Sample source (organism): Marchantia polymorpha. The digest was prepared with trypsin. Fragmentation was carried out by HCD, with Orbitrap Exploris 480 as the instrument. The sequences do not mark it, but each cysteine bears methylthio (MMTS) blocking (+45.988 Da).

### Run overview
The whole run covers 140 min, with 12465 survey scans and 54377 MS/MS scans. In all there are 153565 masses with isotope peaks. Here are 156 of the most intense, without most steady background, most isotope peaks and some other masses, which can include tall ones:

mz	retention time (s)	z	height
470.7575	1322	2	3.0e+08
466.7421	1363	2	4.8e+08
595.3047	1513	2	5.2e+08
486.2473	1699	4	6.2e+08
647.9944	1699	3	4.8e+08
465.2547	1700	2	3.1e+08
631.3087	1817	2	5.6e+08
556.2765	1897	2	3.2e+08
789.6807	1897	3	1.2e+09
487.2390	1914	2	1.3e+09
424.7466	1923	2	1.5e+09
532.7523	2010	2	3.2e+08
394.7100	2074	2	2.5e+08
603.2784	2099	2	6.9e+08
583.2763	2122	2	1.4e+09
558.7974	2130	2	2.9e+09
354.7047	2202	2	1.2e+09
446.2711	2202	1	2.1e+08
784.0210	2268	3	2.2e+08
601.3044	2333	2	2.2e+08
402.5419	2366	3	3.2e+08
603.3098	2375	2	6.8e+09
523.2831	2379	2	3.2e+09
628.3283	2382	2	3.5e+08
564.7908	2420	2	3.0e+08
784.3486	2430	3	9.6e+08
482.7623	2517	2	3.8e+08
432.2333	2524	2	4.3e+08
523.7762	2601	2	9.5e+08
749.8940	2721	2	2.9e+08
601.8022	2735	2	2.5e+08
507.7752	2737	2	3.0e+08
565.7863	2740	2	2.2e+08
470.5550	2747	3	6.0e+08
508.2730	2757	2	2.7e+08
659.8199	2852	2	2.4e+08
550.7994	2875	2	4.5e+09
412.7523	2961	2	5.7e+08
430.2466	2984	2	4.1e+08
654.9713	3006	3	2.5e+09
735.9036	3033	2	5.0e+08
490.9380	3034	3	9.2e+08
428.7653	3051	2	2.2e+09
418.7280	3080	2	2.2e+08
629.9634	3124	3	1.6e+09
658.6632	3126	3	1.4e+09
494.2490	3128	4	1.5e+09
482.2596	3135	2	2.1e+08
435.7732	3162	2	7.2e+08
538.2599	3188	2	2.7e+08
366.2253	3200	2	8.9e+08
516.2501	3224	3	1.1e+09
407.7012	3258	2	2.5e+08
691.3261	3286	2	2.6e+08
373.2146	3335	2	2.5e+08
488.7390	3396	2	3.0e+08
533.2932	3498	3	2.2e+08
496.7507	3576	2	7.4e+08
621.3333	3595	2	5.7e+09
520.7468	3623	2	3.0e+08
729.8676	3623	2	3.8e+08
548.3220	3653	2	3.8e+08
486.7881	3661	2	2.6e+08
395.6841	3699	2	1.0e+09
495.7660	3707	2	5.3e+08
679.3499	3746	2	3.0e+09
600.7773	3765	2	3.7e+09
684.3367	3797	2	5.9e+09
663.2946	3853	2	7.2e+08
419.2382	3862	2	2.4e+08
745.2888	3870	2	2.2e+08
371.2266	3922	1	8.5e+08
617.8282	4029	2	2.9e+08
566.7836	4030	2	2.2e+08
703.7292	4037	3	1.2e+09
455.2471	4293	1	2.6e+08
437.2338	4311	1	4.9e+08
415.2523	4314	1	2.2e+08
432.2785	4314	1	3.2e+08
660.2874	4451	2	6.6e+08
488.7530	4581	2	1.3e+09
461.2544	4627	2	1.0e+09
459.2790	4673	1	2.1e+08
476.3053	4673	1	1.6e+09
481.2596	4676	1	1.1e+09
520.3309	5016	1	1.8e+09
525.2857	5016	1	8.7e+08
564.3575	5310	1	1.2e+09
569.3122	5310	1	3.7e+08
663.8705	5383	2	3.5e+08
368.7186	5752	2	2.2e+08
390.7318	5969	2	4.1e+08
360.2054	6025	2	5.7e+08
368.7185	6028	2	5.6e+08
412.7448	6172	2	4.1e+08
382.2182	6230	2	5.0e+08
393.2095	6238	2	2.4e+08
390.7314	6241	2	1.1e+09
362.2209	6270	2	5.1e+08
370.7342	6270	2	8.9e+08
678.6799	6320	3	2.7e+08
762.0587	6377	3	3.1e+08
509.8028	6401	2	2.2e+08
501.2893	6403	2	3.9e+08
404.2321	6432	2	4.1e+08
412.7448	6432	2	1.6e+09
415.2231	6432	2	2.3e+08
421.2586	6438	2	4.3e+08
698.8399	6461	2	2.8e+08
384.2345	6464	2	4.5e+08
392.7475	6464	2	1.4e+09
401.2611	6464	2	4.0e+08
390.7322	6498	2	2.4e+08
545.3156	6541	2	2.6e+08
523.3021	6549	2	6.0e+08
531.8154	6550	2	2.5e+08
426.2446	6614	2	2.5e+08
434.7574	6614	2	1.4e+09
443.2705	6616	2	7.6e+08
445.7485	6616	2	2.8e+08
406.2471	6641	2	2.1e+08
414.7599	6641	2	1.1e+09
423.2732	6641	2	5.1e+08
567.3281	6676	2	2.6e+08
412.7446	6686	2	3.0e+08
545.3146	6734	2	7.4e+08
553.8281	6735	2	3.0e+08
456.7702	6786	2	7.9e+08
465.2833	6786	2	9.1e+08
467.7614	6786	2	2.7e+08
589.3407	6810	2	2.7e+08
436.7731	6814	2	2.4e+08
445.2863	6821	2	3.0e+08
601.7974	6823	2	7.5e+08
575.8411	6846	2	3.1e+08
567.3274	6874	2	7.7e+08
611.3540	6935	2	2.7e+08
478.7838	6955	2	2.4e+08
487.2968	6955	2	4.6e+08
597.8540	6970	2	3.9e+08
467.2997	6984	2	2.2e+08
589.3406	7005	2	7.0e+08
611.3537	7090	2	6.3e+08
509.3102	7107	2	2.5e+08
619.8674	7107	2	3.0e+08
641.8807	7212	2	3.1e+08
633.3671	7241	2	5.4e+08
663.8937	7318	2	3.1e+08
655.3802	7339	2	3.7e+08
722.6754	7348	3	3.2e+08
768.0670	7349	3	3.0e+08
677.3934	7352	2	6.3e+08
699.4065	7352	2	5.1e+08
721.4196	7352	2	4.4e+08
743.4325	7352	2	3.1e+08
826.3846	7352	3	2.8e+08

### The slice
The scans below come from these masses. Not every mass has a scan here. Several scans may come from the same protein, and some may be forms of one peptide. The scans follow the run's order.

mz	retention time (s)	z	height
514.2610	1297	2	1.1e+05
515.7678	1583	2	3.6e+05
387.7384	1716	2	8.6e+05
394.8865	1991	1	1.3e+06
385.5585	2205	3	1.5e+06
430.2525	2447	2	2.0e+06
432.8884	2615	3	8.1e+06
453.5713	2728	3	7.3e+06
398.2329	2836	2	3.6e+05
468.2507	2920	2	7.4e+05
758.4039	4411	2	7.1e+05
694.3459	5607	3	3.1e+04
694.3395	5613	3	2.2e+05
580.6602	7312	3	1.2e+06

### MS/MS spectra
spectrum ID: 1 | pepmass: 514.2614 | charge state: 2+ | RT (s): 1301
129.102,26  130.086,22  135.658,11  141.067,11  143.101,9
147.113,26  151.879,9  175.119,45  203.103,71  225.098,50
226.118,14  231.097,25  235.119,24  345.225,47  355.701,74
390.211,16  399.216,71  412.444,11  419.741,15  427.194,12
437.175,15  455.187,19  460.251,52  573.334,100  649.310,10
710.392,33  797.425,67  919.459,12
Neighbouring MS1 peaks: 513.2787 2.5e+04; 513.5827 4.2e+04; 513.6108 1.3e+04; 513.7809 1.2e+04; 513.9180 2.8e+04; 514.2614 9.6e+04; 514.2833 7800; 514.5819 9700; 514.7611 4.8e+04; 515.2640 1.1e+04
Ions assigned: y1 +R at 175.119, y3 +AV at 345.225, y4 +D at 460.251, y5 +I at 573.334, y6 +H at 710.392, y6 2+ at 355.701, y7 +S at 797.425, y7 2+ at 399.216, b2 +TE at 231.097, b4 +SH at 455.187, y7-H2O 2+ at 390.211, b4-H2O at 437.175, a2 at 203.103, a4 at 427.194, int. SH at 225.098
Leading candidate: TESHIDAVR
Estimated confidence: secure

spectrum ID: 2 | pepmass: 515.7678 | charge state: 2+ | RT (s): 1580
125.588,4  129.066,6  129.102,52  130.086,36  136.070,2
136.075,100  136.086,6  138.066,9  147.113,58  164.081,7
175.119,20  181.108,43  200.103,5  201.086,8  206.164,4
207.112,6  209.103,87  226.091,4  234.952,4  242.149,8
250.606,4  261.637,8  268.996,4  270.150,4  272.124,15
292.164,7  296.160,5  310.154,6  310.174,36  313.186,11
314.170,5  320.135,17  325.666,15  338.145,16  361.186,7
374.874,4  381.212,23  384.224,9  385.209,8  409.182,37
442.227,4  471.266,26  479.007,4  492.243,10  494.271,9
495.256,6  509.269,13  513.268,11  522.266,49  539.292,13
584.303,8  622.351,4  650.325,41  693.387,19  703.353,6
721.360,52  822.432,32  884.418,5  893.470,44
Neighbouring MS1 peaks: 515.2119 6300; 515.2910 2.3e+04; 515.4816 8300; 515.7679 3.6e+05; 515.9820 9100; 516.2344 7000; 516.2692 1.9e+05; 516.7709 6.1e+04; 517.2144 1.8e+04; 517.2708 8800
Ions assigned: y1 +K at 147.113, y2 +Y at 310.174, y3 +A at 381.212, y4 +Q at 509.269, y5 +L at 622.351, y6 +A at 693.387, y7 +E at 822.432, y8 +A at 893.470, b2 +HA at 209.103, b3 +E at 338.145, b4 +A at 409.182, b5 +L at 522.266, b5 2+ at 261.637, b6 +Q at 650.325, b6 2+ at 325.666, b7 +A at 721.360, b7 2+ at 361.186, b8 +Y at 884.418, y1-H2O at 129.102, y1-NH3 at 130.086, y2-H2O at 292.164, y4-NH3 at 492.243, b3-H2O at 320.135, b7-H2O at 703.353, a2 at 181.108, a3 at 310.154, a5 at 494.271, int. QA at 200.103, int. AE at 201.086, int. LQ at 242.149, int. AEA at 272.124, int. EAL-H2O at 296.160, int. ALQ at 313.186, int. EAL at 314.170, int. ALQA at 384.224, int. AEAL at 385.209, int. EALQ at 442.227, imm(Y) at 136.075
Leading candidate: HAEALQAYK
Estimated confidence: secure

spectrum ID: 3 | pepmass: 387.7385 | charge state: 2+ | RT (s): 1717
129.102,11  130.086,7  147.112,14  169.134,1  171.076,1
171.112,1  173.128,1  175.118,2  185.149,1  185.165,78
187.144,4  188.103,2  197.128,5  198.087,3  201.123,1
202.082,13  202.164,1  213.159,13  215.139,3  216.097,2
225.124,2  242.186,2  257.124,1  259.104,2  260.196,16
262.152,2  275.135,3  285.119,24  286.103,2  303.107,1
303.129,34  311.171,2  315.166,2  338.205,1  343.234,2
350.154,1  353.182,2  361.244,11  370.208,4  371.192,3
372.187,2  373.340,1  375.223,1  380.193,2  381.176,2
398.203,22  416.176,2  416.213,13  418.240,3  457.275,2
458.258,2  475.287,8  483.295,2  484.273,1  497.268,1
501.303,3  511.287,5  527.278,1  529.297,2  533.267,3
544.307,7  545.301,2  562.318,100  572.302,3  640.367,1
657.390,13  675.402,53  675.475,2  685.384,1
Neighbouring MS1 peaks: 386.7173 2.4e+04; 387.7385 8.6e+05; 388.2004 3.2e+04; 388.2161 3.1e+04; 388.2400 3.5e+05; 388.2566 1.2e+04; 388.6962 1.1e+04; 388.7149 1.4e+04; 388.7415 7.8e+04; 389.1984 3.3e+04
Ions assigned: y1 +K at 147.112, y2 +I at 260.196, y3 +T at 361.244, y4 +N at 475.287, y5 +S at 562.318, y6 +L at 675.402, y6 2+ at 338.205, b2 +VL at 213.159, y1-H2O at 129.102, y1-NH3 at 130.086, y2-H2O at 242.186, y3-H2O at 343.234, y4-H2O at 457.275, y4-NH3 at 458.258, y5-H2O at 544.307, y6-H2O at 657.390, b5-H2O at 497.268, a2 at 185.165, int. LS-CO at 173.128, int. TI-CO at 187.144, int. NT-CO at 188.103, int. TI-H2O at 197.128, int. NT-H2O at 198.087, int. LS at 201.123, int. SN at 202.082, int. TI at 215.139, int. NT at 216.097, int. SNT-H2O at 285.119, int. SNT at 303.129, int. LSN at 315.166, int. LSNT at 416.213
Leading candidate: VLSNTIK
Estimated confidence: secure

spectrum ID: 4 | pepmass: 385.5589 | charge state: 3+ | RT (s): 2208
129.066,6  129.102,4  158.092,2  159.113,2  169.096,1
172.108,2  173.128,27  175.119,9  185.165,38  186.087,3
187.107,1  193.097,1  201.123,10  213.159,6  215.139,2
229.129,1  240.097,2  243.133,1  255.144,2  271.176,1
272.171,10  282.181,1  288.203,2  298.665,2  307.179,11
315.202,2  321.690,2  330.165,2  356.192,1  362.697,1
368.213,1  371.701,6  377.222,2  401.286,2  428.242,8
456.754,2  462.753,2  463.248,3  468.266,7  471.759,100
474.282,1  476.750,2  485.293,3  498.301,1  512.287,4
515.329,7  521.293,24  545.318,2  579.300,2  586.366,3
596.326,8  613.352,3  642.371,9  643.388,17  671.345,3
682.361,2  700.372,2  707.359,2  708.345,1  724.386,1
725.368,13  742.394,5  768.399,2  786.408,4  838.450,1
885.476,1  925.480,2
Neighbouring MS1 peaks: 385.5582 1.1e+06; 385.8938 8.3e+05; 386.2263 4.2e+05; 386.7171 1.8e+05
Ions assigned: y1 +R at 175.119, y2 +P at 272.171, y4 +GR at 485.293, y5 +Q at 613.352, y5 2+ at 307.179, y6 +E at 742.394, y6 2+ at 371.701, y7 2+ +L at 428.242, y8 2+ +S at 471.759, y9 2+ +V at 521.293, b2 +LV at 213.159, y1-NH3 at 158.092, y2-NH3 at 255.144, y4-NH3 at 468.266, y5-NH3 at 596.326, y5-NH3 2+ at 298.665, y6-H2O at 724.386, y6-NH3 at 725.368, y6-H2O 2+ at 362.697, y7-NH3 at 838.450, y8-NH3 at 925.480, y8-H2O 2+ at 462.753, y8-NH3 2+ at 463.248, y9-H2O 2+ at 512.287, b3-H2O at 282.181, a2 at 185.165, int. VS-CO at 159.113, int. VS-H2O at 169.096, int. SL-CO at 173.128, int. VS at 187.107, int. SL at 201.123, int. LE-CO at 215.139, int. LE at 243.133, int. SLE at 330.165
Leading candidate: LVSLEQGRPR
Estimated confidence: secure
Likely interfering peptide: GAGANILR, charge 2, m/z 386.23; its peaks: b2 at 129.066, b3 at 186.087, y2 at 288.203, y3 at 401.286, y4 at 515.329, y5 at 586.366, y6 at 643.388

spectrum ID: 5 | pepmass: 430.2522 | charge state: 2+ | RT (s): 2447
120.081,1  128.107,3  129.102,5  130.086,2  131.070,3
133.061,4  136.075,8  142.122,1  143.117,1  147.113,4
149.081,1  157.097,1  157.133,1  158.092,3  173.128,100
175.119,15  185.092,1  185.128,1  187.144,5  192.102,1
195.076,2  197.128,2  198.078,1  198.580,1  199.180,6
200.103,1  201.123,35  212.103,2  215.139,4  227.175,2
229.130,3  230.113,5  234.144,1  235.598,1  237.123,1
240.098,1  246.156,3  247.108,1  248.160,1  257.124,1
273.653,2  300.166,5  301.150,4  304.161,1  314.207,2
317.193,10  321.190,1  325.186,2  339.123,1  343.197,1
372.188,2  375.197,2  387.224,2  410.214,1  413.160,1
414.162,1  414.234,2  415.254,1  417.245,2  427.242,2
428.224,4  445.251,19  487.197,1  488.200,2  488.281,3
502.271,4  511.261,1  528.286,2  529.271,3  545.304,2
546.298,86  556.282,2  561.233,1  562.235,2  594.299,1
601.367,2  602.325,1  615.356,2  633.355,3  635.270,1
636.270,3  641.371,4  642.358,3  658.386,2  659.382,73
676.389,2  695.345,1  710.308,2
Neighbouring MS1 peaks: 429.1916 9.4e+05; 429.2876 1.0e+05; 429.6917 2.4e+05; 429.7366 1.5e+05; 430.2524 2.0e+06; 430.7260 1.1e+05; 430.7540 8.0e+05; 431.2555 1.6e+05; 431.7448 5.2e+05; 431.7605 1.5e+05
Ions assigned: y1 +R at 175.119, y2 +A at 246.156, y3 +A at 317.193, y4 +Q at 445.251, y5 +T at 546.298, y5 2+ at 273.653, y6 +I at 659.382, b2 +SL at 201.123, b3 +I at 314.207, b4 +T at 415.254, y1-NH3 at 158.092, y2-NH3 at 229.130, y3-NH3 at 300.166, y4-H2O at 427.242, y4-NH3 at 428.224, y5-H2O at 528.286, y5-NH3 at 529.271, y6-H2O at 641.371, y6-NH3 at 642.358, y6-H2O 2+ at 321.190, a2 at 173.128, int. IT-CO at 187.144, int. IT-H2O at 197.128, int. LI-CO at 199.180, int. QA at 200.103, int. TQ-H2O at 212.103, int. IT at 215.139, int. LI at 227.175, int. TQ at 230.113, int. TQA at 301.150, int. ITQ-H2O at 325.186, int. ITQ at 343.197, int. TQAA at 372.188, int. ITQA at 414.234
Leading candidate: SLITQAAR
Estimated confidence: secure

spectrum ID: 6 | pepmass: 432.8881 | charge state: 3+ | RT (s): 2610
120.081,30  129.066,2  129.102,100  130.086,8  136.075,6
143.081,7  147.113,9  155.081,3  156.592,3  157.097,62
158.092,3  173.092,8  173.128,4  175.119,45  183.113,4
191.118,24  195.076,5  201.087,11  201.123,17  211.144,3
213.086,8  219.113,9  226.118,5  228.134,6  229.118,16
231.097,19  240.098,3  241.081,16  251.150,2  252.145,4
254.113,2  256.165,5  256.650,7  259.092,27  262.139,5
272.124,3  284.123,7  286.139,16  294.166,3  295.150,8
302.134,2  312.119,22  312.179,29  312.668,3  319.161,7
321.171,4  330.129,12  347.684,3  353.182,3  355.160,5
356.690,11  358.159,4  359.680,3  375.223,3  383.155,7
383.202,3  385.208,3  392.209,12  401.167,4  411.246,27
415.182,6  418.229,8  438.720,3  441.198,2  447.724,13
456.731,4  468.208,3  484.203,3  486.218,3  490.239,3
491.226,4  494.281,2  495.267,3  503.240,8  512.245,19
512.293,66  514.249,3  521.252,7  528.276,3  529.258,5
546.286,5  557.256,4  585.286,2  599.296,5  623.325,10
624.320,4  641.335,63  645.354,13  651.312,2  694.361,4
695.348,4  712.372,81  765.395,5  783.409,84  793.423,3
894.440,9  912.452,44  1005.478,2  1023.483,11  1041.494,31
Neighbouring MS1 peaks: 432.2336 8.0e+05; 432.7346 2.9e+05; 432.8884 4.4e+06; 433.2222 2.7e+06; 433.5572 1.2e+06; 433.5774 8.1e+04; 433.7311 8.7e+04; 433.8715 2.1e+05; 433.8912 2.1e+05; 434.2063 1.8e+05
Ions assigned: y1 +R at 175.119, y2 +H at 312.179, y2 2+ at 156.592, y3 +V at 411.246, y4 +T at 512.293, y4 2+ at 256.650, y5 +E at 641.335, y5 2+ at 321.171, y6 +A at 712.372, y6 2+ at 356.690, y7 +A at 783.409, y7 2+ at 392.209, y8 +E at 912.452, y8 2+ at 456.731, y9 +E at 1041.494, y9 2+ at 521.252, y11 2+ +GV at 599.296, b2 +VG at 157.097, b3 +V at 256.165, b4 +E at 385.208, b5 +E at 514.249, b6 +A at 585.286, y1-NH3 at 158.092, y2-H2O at 294.166, y2-NH3 at 295.150, y4-H2O at 494.281, y4-NH3 at 495.267, y5-H2O at 623.325, y6-H2O at 694.361, y6-NH3 at 695.348, y6-H2O 2+ at 347.684, y7-H2O at 765.395, y7-H2O 2+ at 383.202, y8-H2O at 894.440, y8-H2O 2+ at 447.724, y9-H2O at 1023.483, y9-H2O 2+ at 512.245, a2 at 129.102, int. AA at 143.081, int. EA-CO at 173.092, int. TV-CO at 173.128, int. TV-H2O at 183.113, int. EA at 201.087, int. TV at 201.123, int. ET-H2O at 213.086, int. VE at 229.118, int. ET at 231.097, int. EE-H2O at 241.081, int. EAA-H2O at 254.113, int. EE at 259.092, int. EAA at 272.124, int. AET-H2O at 284.123, int. GVE at 286.139, int. AET at 302.134, int. EEA-H2O at 312.119, int. EEA at 330.129, int. VEE at 358.159, int. EEAA at 401.167, int. GVEE at 415.182
Leading candidate: VGVEEAAETVHR
Estimated confidence: secure

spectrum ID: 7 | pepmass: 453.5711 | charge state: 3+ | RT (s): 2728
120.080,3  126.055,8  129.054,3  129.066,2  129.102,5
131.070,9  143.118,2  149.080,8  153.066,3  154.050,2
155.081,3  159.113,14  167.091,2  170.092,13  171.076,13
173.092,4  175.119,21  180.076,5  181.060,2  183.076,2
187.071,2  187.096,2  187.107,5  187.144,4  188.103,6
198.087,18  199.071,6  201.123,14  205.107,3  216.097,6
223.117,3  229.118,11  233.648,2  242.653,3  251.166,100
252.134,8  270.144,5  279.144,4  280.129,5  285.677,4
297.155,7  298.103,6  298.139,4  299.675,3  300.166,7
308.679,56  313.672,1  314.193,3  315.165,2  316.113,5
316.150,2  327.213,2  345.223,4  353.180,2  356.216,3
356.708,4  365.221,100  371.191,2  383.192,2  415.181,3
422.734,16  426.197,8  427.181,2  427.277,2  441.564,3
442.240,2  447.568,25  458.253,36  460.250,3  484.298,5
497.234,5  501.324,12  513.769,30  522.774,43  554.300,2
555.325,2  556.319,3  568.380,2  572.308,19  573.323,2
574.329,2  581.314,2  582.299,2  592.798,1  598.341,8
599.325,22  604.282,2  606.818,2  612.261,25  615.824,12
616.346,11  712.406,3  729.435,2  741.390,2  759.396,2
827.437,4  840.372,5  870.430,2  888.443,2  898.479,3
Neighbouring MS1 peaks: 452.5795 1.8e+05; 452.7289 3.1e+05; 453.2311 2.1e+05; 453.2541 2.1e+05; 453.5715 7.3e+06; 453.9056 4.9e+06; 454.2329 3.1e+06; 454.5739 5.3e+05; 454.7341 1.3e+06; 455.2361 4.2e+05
Ions assigned: nothing assigned
Leading candidate: not identified

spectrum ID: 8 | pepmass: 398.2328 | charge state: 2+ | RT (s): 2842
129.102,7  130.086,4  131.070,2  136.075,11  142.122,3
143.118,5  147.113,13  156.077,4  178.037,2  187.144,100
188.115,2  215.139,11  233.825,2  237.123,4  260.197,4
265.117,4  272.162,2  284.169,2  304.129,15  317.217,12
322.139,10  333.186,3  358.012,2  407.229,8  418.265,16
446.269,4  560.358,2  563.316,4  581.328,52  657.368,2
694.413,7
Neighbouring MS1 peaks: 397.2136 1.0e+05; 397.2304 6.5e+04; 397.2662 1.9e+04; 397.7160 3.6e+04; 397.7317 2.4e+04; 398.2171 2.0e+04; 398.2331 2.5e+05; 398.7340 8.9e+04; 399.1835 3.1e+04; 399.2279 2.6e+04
Ions assigned: y1 +K at 147.113, y2 +L at 260.197, y3 +G at 317.217, y4 +T at 418.265, y5 +Y at 581.328, y6 +L at 694.413, b2 +TL at 215.139, y1-H2O at 129.102, y1-NH3 at 130.086, y5-H2O at 563.316, a2 at 187.144, int. YT-CO at 237.123, int. YT at 265.117, int. TGL at 272.162, int. YTG-H2O at 304.129, int. YTG at 322.139, imm(Y) at 136.075
Leading candidate: TLYTGLK
Estimated confidence: secure

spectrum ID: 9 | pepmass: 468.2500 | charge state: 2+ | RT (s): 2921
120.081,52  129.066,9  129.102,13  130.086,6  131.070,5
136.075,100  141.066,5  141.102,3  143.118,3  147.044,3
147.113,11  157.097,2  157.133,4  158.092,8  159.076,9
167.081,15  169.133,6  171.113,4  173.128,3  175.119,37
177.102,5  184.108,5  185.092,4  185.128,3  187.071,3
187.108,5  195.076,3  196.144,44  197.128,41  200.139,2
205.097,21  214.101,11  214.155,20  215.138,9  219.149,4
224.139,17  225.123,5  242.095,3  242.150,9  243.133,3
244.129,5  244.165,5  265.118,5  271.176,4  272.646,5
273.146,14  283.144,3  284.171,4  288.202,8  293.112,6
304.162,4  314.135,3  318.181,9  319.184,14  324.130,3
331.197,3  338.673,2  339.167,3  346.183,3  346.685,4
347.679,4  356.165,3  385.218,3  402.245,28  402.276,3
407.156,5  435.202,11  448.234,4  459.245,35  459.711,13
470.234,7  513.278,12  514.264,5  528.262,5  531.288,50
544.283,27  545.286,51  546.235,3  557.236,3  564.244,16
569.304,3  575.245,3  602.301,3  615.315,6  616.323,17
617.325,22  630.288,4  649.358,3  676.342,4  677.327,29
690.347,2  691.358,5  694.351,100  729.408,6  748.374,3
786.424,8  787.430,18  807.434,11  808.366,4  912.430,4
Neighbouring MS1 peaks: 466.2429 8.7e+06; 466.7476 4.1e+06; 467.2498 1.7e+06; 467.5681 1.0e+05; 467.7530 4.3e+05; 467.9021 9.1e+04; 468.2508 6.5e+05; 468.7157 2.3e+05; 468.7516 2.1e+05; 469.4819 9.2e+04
Ions assigned: y1 +R at 175.119, y2 +L at 288.202, y3 +N at 402.245, y4 +E at 531.288, y5 +Y at 694.351, y5 2+ at 347.679, y6 +L at 807.434, b2 +QL at 242.150, y1-NH3 at 158.092, y2-NH3 at 271.176, y3-NH3 at 385.218, y4-H2O at 513.278, y4-NH3 at 514.264, y5-H2O at 676.342, y5-NH3 at 677.327, y5-H2O 2+ at 338.673, y5-NH3 2+ at 339.167, b2-H2O at 224.139, b2-NH3 at 225.123, b5-H2O at 630.288, a2 at 214.155, precursor-H2O 2+ at 459.245, int. YE-CO at 265.118, int. YE at 293.112, int. YEN at 407.156, imm(Y) at 136.075
Leading candidate: QLYENLR
Estimated confidence: secure

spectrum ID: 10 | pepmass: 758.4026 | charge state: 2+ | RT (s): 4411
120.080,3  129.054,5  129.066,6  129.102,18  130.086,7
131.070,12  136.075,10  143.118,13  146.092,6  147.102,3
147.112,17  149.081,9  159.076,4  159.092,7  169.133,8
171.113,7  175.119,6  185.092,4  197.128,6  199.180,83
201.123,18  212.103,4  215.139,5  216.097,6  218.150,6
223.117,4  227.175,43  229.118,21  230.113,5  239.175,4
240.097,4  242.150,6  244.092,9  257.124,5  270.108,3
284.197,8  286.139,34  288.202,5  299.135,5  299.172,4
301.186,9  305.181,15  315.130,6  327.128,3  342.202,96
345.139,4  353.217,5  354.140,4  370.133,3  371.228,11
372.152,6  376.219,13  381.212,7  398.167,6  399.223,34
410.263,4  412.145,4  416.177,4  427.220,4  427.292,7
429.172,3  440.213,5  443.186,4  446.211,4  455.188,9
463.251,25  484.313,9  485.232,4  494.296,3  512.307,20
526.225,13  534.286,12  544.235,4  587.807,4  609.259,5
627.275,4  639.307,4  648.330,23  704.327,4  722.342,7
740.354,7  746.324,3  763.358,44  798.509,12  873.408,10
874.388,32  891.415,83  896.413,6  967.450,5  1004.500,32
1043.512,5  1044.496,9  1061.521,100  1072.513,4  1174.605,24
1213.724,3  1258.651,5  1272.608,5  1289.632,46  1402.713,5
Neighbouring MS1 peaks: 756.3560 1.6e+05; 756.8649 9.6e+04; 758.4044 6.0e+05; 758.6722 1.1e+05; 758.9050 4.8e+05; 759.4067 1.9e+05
Ions assigned: y1 +K at 147.112, y2 +A at 218.150, y3 +S at 305.181, y4 +A at 376.219, y5 +S at 463.251, y6 +A at 534.286, y7 +N at 648.330, y8 +D at 763.358, y9 +Q at 891.415, y9 2+ at 446.211, y10 +I at 1004.500, y11 +G at 1061.521, y12 +L at 1174.605, y12 2+ at 587.807, y13 +D at 1289.632, y14 +L at 1402.713, b2 +IL at 227.175, b3 +D at 342.202, b5 +LG at 512.307, y1-H2O at 129.102, y1-NH3 at 130.086, y2-NH3 at 201.123, y8-NH3 at 746.324, y9-H2O at 873.408, y9-NH3 at 874.388, y11-H2O at 1043.512, y11-NH3 at 1044.496, y13-NH3 at 1272.608, b5-H2O at 494.296, a2 at 199.180, a5 at 484.313, int. LG-CO at 143.118, int. AS at 159.076, int. LG at 171.113, int. ASA-H2O at 212.103, int. QD-CO at 216.097, int. LD at 229.118, int. ASA at 230.113, int. IQ at 242.150, int. QD at 244.092, int. LGI at 284.197, int. DLG at 286.139, int. GIQ at 299.172, int. LDLG at 399.223, int. QDNA at 429.172
Leading candidate: ILDLGIQDNASASAK
Estimated confidence: secure

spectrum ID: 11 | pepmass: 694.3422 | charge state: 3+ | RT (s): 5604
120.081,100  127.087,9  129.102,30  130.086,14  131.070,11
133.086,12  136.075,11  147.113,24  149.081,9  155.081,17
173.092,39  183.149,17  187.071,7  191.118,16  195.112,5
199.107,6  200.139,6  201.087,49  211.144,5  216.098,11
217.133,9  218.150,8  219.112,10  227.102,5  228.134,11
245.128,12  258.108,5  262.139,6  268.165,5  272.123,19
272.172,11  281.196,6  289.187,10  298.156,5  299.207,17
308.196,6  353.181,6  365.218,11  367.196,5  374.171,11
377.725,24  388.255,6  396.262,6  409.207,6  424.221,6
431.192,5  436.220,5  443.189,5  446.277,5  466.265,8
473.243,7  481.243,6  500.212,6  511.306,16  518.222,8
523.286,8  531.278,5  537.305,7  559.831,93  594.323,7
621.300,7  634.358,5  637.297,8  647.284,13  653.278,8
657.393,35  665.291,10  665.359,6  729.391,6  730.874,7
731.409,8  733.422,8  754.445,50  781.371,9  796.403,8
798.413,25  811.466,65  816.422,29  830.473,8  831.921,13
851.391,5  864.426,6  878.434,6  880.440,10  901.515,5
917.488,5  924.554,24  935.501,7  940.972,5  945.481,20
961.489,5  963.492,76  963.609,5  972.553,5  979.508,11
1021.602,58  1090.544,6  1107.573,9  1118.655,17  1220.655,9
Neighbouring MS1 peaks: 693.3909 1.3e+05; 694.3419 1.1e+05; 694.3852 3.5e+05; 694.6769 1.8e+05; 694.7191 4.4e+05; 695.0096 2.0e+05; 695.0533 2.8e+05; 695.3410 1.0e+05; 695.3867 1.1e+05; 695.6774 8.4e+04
Ions assigned: y1 +K at 147.113, y2 +D at 262.139, y3 +F at 409.207, y5 +DE at 653.278, y6 +K at 781.371, y7 +V at 880.440, y8 +V at 979.508, y9 +Q at 1107.573, y10 +L at 1220.655, y13 2+ +DQQ at 796.403, y14 2+ +A at 831.921, y16 2+ +AF at 940.972, b2 +AE at 201.087, b3 +A at 272.123, y1-H2O at 129.102, y1-NH3 at 130.086, y8-H2O at 961.489, y9-NH3 at 1090.544, a2 at 173.092, int. ADQQ at 443.189, imm(F) at 120.081
Leading candidate: AEAFADQQLQVVKDEFDK
Estimated confidence: secure
Likely interfering peptide: KAVPFEGSFPPLGPPTAVAAK, charge 3, m/z 694.38; its peaks: b2 at 200.139, y2 at 218.150, y3 at 289.187, b3 at 299.207, y4 at 388.255, b4 at 396.262, y7 at 657.393, b7 at 729.391, y8 at 754.445, y9 at 811.466, b8 at 816.422, y10 at 924.554, b9 at 963.492, y11 at 1021.602, y12 at 1118.655

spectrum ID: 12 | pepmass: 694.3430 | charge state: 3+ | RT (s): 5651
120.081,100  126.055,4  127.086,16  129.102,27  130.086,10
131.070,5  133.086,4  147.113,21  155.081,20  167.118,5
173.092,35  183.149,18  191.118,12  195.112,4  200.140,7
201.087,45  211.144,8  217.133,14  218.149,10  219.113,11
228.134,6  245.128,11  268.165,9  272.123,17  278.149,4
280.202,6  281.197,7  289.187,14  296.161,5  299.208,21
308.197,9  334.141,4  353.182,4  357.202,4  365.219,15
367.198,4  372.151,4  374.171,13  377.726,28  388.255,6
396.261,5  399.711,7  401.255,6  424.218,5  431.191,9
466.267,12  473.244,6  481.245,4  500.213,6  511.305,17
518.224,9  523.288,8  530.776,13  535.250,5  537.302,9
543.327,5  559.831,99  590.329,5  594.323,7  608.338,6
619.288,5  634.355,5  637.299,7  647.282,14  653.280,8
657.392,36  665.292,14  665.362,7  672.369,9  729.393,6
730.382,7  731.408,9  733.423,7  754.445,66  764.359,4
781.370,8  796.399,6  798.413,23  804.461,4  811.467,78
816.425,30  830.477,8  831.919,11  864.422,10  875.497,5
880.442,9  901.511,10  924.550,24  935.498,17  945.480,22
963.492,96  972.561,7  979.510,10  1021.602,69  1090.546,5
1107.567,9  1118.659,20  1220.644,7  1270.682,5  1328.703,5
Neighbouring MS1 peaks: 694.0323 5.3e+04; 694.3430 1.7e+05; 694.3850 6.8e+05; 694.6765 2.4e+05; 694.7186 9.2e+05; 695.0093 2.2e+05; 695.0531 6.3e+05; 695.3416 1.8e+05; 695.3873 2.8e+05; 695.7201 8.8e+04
The same precursor as scan 11. Shared peaks include scan 11's y5, y6, y7, y8, y9, y10, y13 2+ and y14 2+.
Ions assigned: y1 +K at 147.113, y5 at 653.280, y6 +K at 781.370, y7 +V at 880.442, y8 +V at 979.510, y9 +Q at 1107.567, y10 +L at 1220.644, y13 2+ +DQQ at 796.399, y14 2+ +A at 831.919, b2 +AE at 201.087, b3 +A at 272.123, y1-H2O at 129.102, y1-NH3 at 130.086, y9-NH3 at 1090.546, y12-NH3 2+ at 730.382, a2 at 173.092, int. FAD at 334.141, int. DQQ at 372.151, imm(F) at 120.081
Leading candidate: AEAFADQQLQVVKDEFDK
Estimated confidence: secure
Likely interfering peptide: KAVPFEGSFPPLGPPTAVAAK, charge 3, m/z 694.38; its peaks: b2 at 200.140, y2 at 218.149, y3 at 289.187, b3 at 299.208, y4 at 388.255, b4 at 396.261, b5 at 543.327, y7 at 657.392, b6 at 672.369, b7 at 729.393, y8 at 754.445, y9 at 811.467, b8 at 816.425, y10 at 924.550, b9 at 963.492, y11 at 1021.602, y12 at 1118.659, b12 at 1270.682

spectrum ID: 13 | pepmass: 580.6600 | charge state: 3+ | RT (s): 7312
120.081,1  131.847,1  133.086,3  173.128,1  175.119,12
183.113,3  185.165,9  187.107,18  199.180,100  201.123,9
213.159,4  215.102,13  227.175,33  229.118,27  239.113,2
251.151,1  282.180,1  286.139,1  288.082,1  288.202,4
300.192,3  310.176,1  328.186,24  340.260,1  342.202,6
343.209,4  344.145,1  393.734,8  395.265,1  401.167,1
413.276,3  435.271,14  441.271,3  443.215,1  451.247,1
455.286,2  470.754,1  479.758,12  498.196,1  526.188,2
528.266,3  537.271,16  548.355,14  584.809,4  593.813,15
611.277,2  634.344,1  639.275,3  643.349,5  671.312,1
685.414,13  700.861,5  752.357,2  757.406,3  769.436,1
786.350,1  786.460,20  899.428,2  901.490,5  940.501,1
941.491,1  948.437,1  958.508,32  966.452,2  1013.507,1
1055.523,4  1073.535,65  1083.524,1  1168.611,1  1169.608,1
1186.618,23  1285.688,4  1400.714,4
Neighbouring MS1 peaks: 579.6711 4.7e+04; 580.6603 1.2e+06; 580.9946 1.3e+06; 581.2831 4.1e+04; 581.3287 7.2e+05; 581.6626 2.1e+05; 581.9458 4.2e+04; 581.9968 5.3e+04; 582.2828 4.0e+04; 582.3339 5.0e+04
Ions assigned: y1 +R at 175.119, y2 +L at 288.202, y3 +F at 435.271, y4 +L at 548.355, y5 +H at 685.414, y5 2+ at 343.209, y6 +T at 786.460, y6 2+ at 393.734, y7 +D at 901.490, y7 2+ at 451.247, y8 +G at 958.508, y8 2+ at 479.758, y9 +D at 1073.535, y9 2+ at 537.271, y10 +I at 1186.618, y10 2+ at 593.813, y11 +V at 1285.688, y11 2+ at 643.349, y12 +D at 1400.714, y12 2+ at 700.861, y13 2+ +L at 757.406, b2 +LI at 227.175, b3 +L at 340.260, b4 +D at 455.286, y6-NH3 at 769.436, y8-H2O at 940.501, y8-H2O 2+ at 470.754, y9-H2O at 1055.523, y9-H2O 2+ at 528.266, y10-H2O at 1168.611, y10-H2O 2+ at 584.809, y11-H2O 2+ at 634.344, a2 at 199.180, int. VI-CO at 185.165, int. DV-CO at 187.107, int. LD-CO at 201.123, int. VI at 213.159, int. DV at 215.102, int. LD at 229.118, int. TH at 239.113, int. HL at 251.151, int. IDG at 286.139, int. DGD at 288.082, int. LDV at 328.186, int. ILD at 342.202, int. IDGD at 401.167, int. ILDV at 441.271, int. DVID at 443.215, imm(F) at 120.081, y10-H2O iso1 at 1169.608
Leading candidate: LILDVIDGDTHLFLR
Estimated confidence: secure

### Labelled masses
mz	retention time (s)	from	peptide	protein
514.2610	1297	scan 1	TESHIDAVR	Protein SQS1 (A0A176WLX5)
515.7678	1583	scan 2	HAEALQAYK	Uncharacterized protein (A0A176WP10)
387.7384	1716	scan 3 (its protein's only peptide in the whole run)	VLSNTIK	Ribosome biogenesis protein NSA2 homolog (A0A176WG08) (rests on one peptide)
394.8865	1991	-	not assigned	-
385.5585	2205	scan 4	LVSLEQGRPR	BAR domain-containing protein (A0A176W0Q8)
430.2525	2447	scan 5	SLITQAAR	BAR domain-containing protein (A0A176W0Q8)
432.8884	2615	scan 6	VGVEEAAETVHR	Small ribosomal subunit protein uS10 domain-containing protein (A0A176W3L7)
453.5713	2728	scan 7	not assigned	-
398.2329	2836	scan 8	TLYTGLK	Uncharacterized protein (A0A176WP10)
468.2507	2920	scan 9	QLYENLR	BAR domain-containing protein (A0A176W0Q8)
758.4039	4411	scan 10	ILDLGIQDNASASAK	Protein SQS1 (A0A176WLX5)
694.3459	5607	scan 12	AEAFADQQLQVVKDEFDK	BAR domain-containing protein (A0A176W0Q8)
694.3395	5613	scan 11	AEAFADQQLQVVKDEFDK	BAR domain-containing protein (A0A176W0Q8)
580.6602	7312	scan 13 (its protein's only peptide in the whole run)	LILDVIDGDTHLFLR	Glucose-6-phosphate 1-dehydrogenase (A0AAF6C188) (rests on one peptide)

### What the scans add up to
- Scans 1 and 10: 2 peptides of Protein SQS1 (AXG93_1593s1170, A0A176WLX5). These scans cover residues 111-119 and 547-561 of its 931 residues.
- Scans 2 and 8: 2 peptides of Uncharacterized protein (AXG93_1054s1180, A0A176WP10). These scans cover residues 304-310 and 315-323 of its 1612 residues.
- Scans 4, 5, 9, 11 and 12: 4 peptides of BAR domain-containing protein (AXG93_4368s2360, A0A176W0Q8). These scans cover residues 178-184, 197-214 and 223-240 of its 909 residues.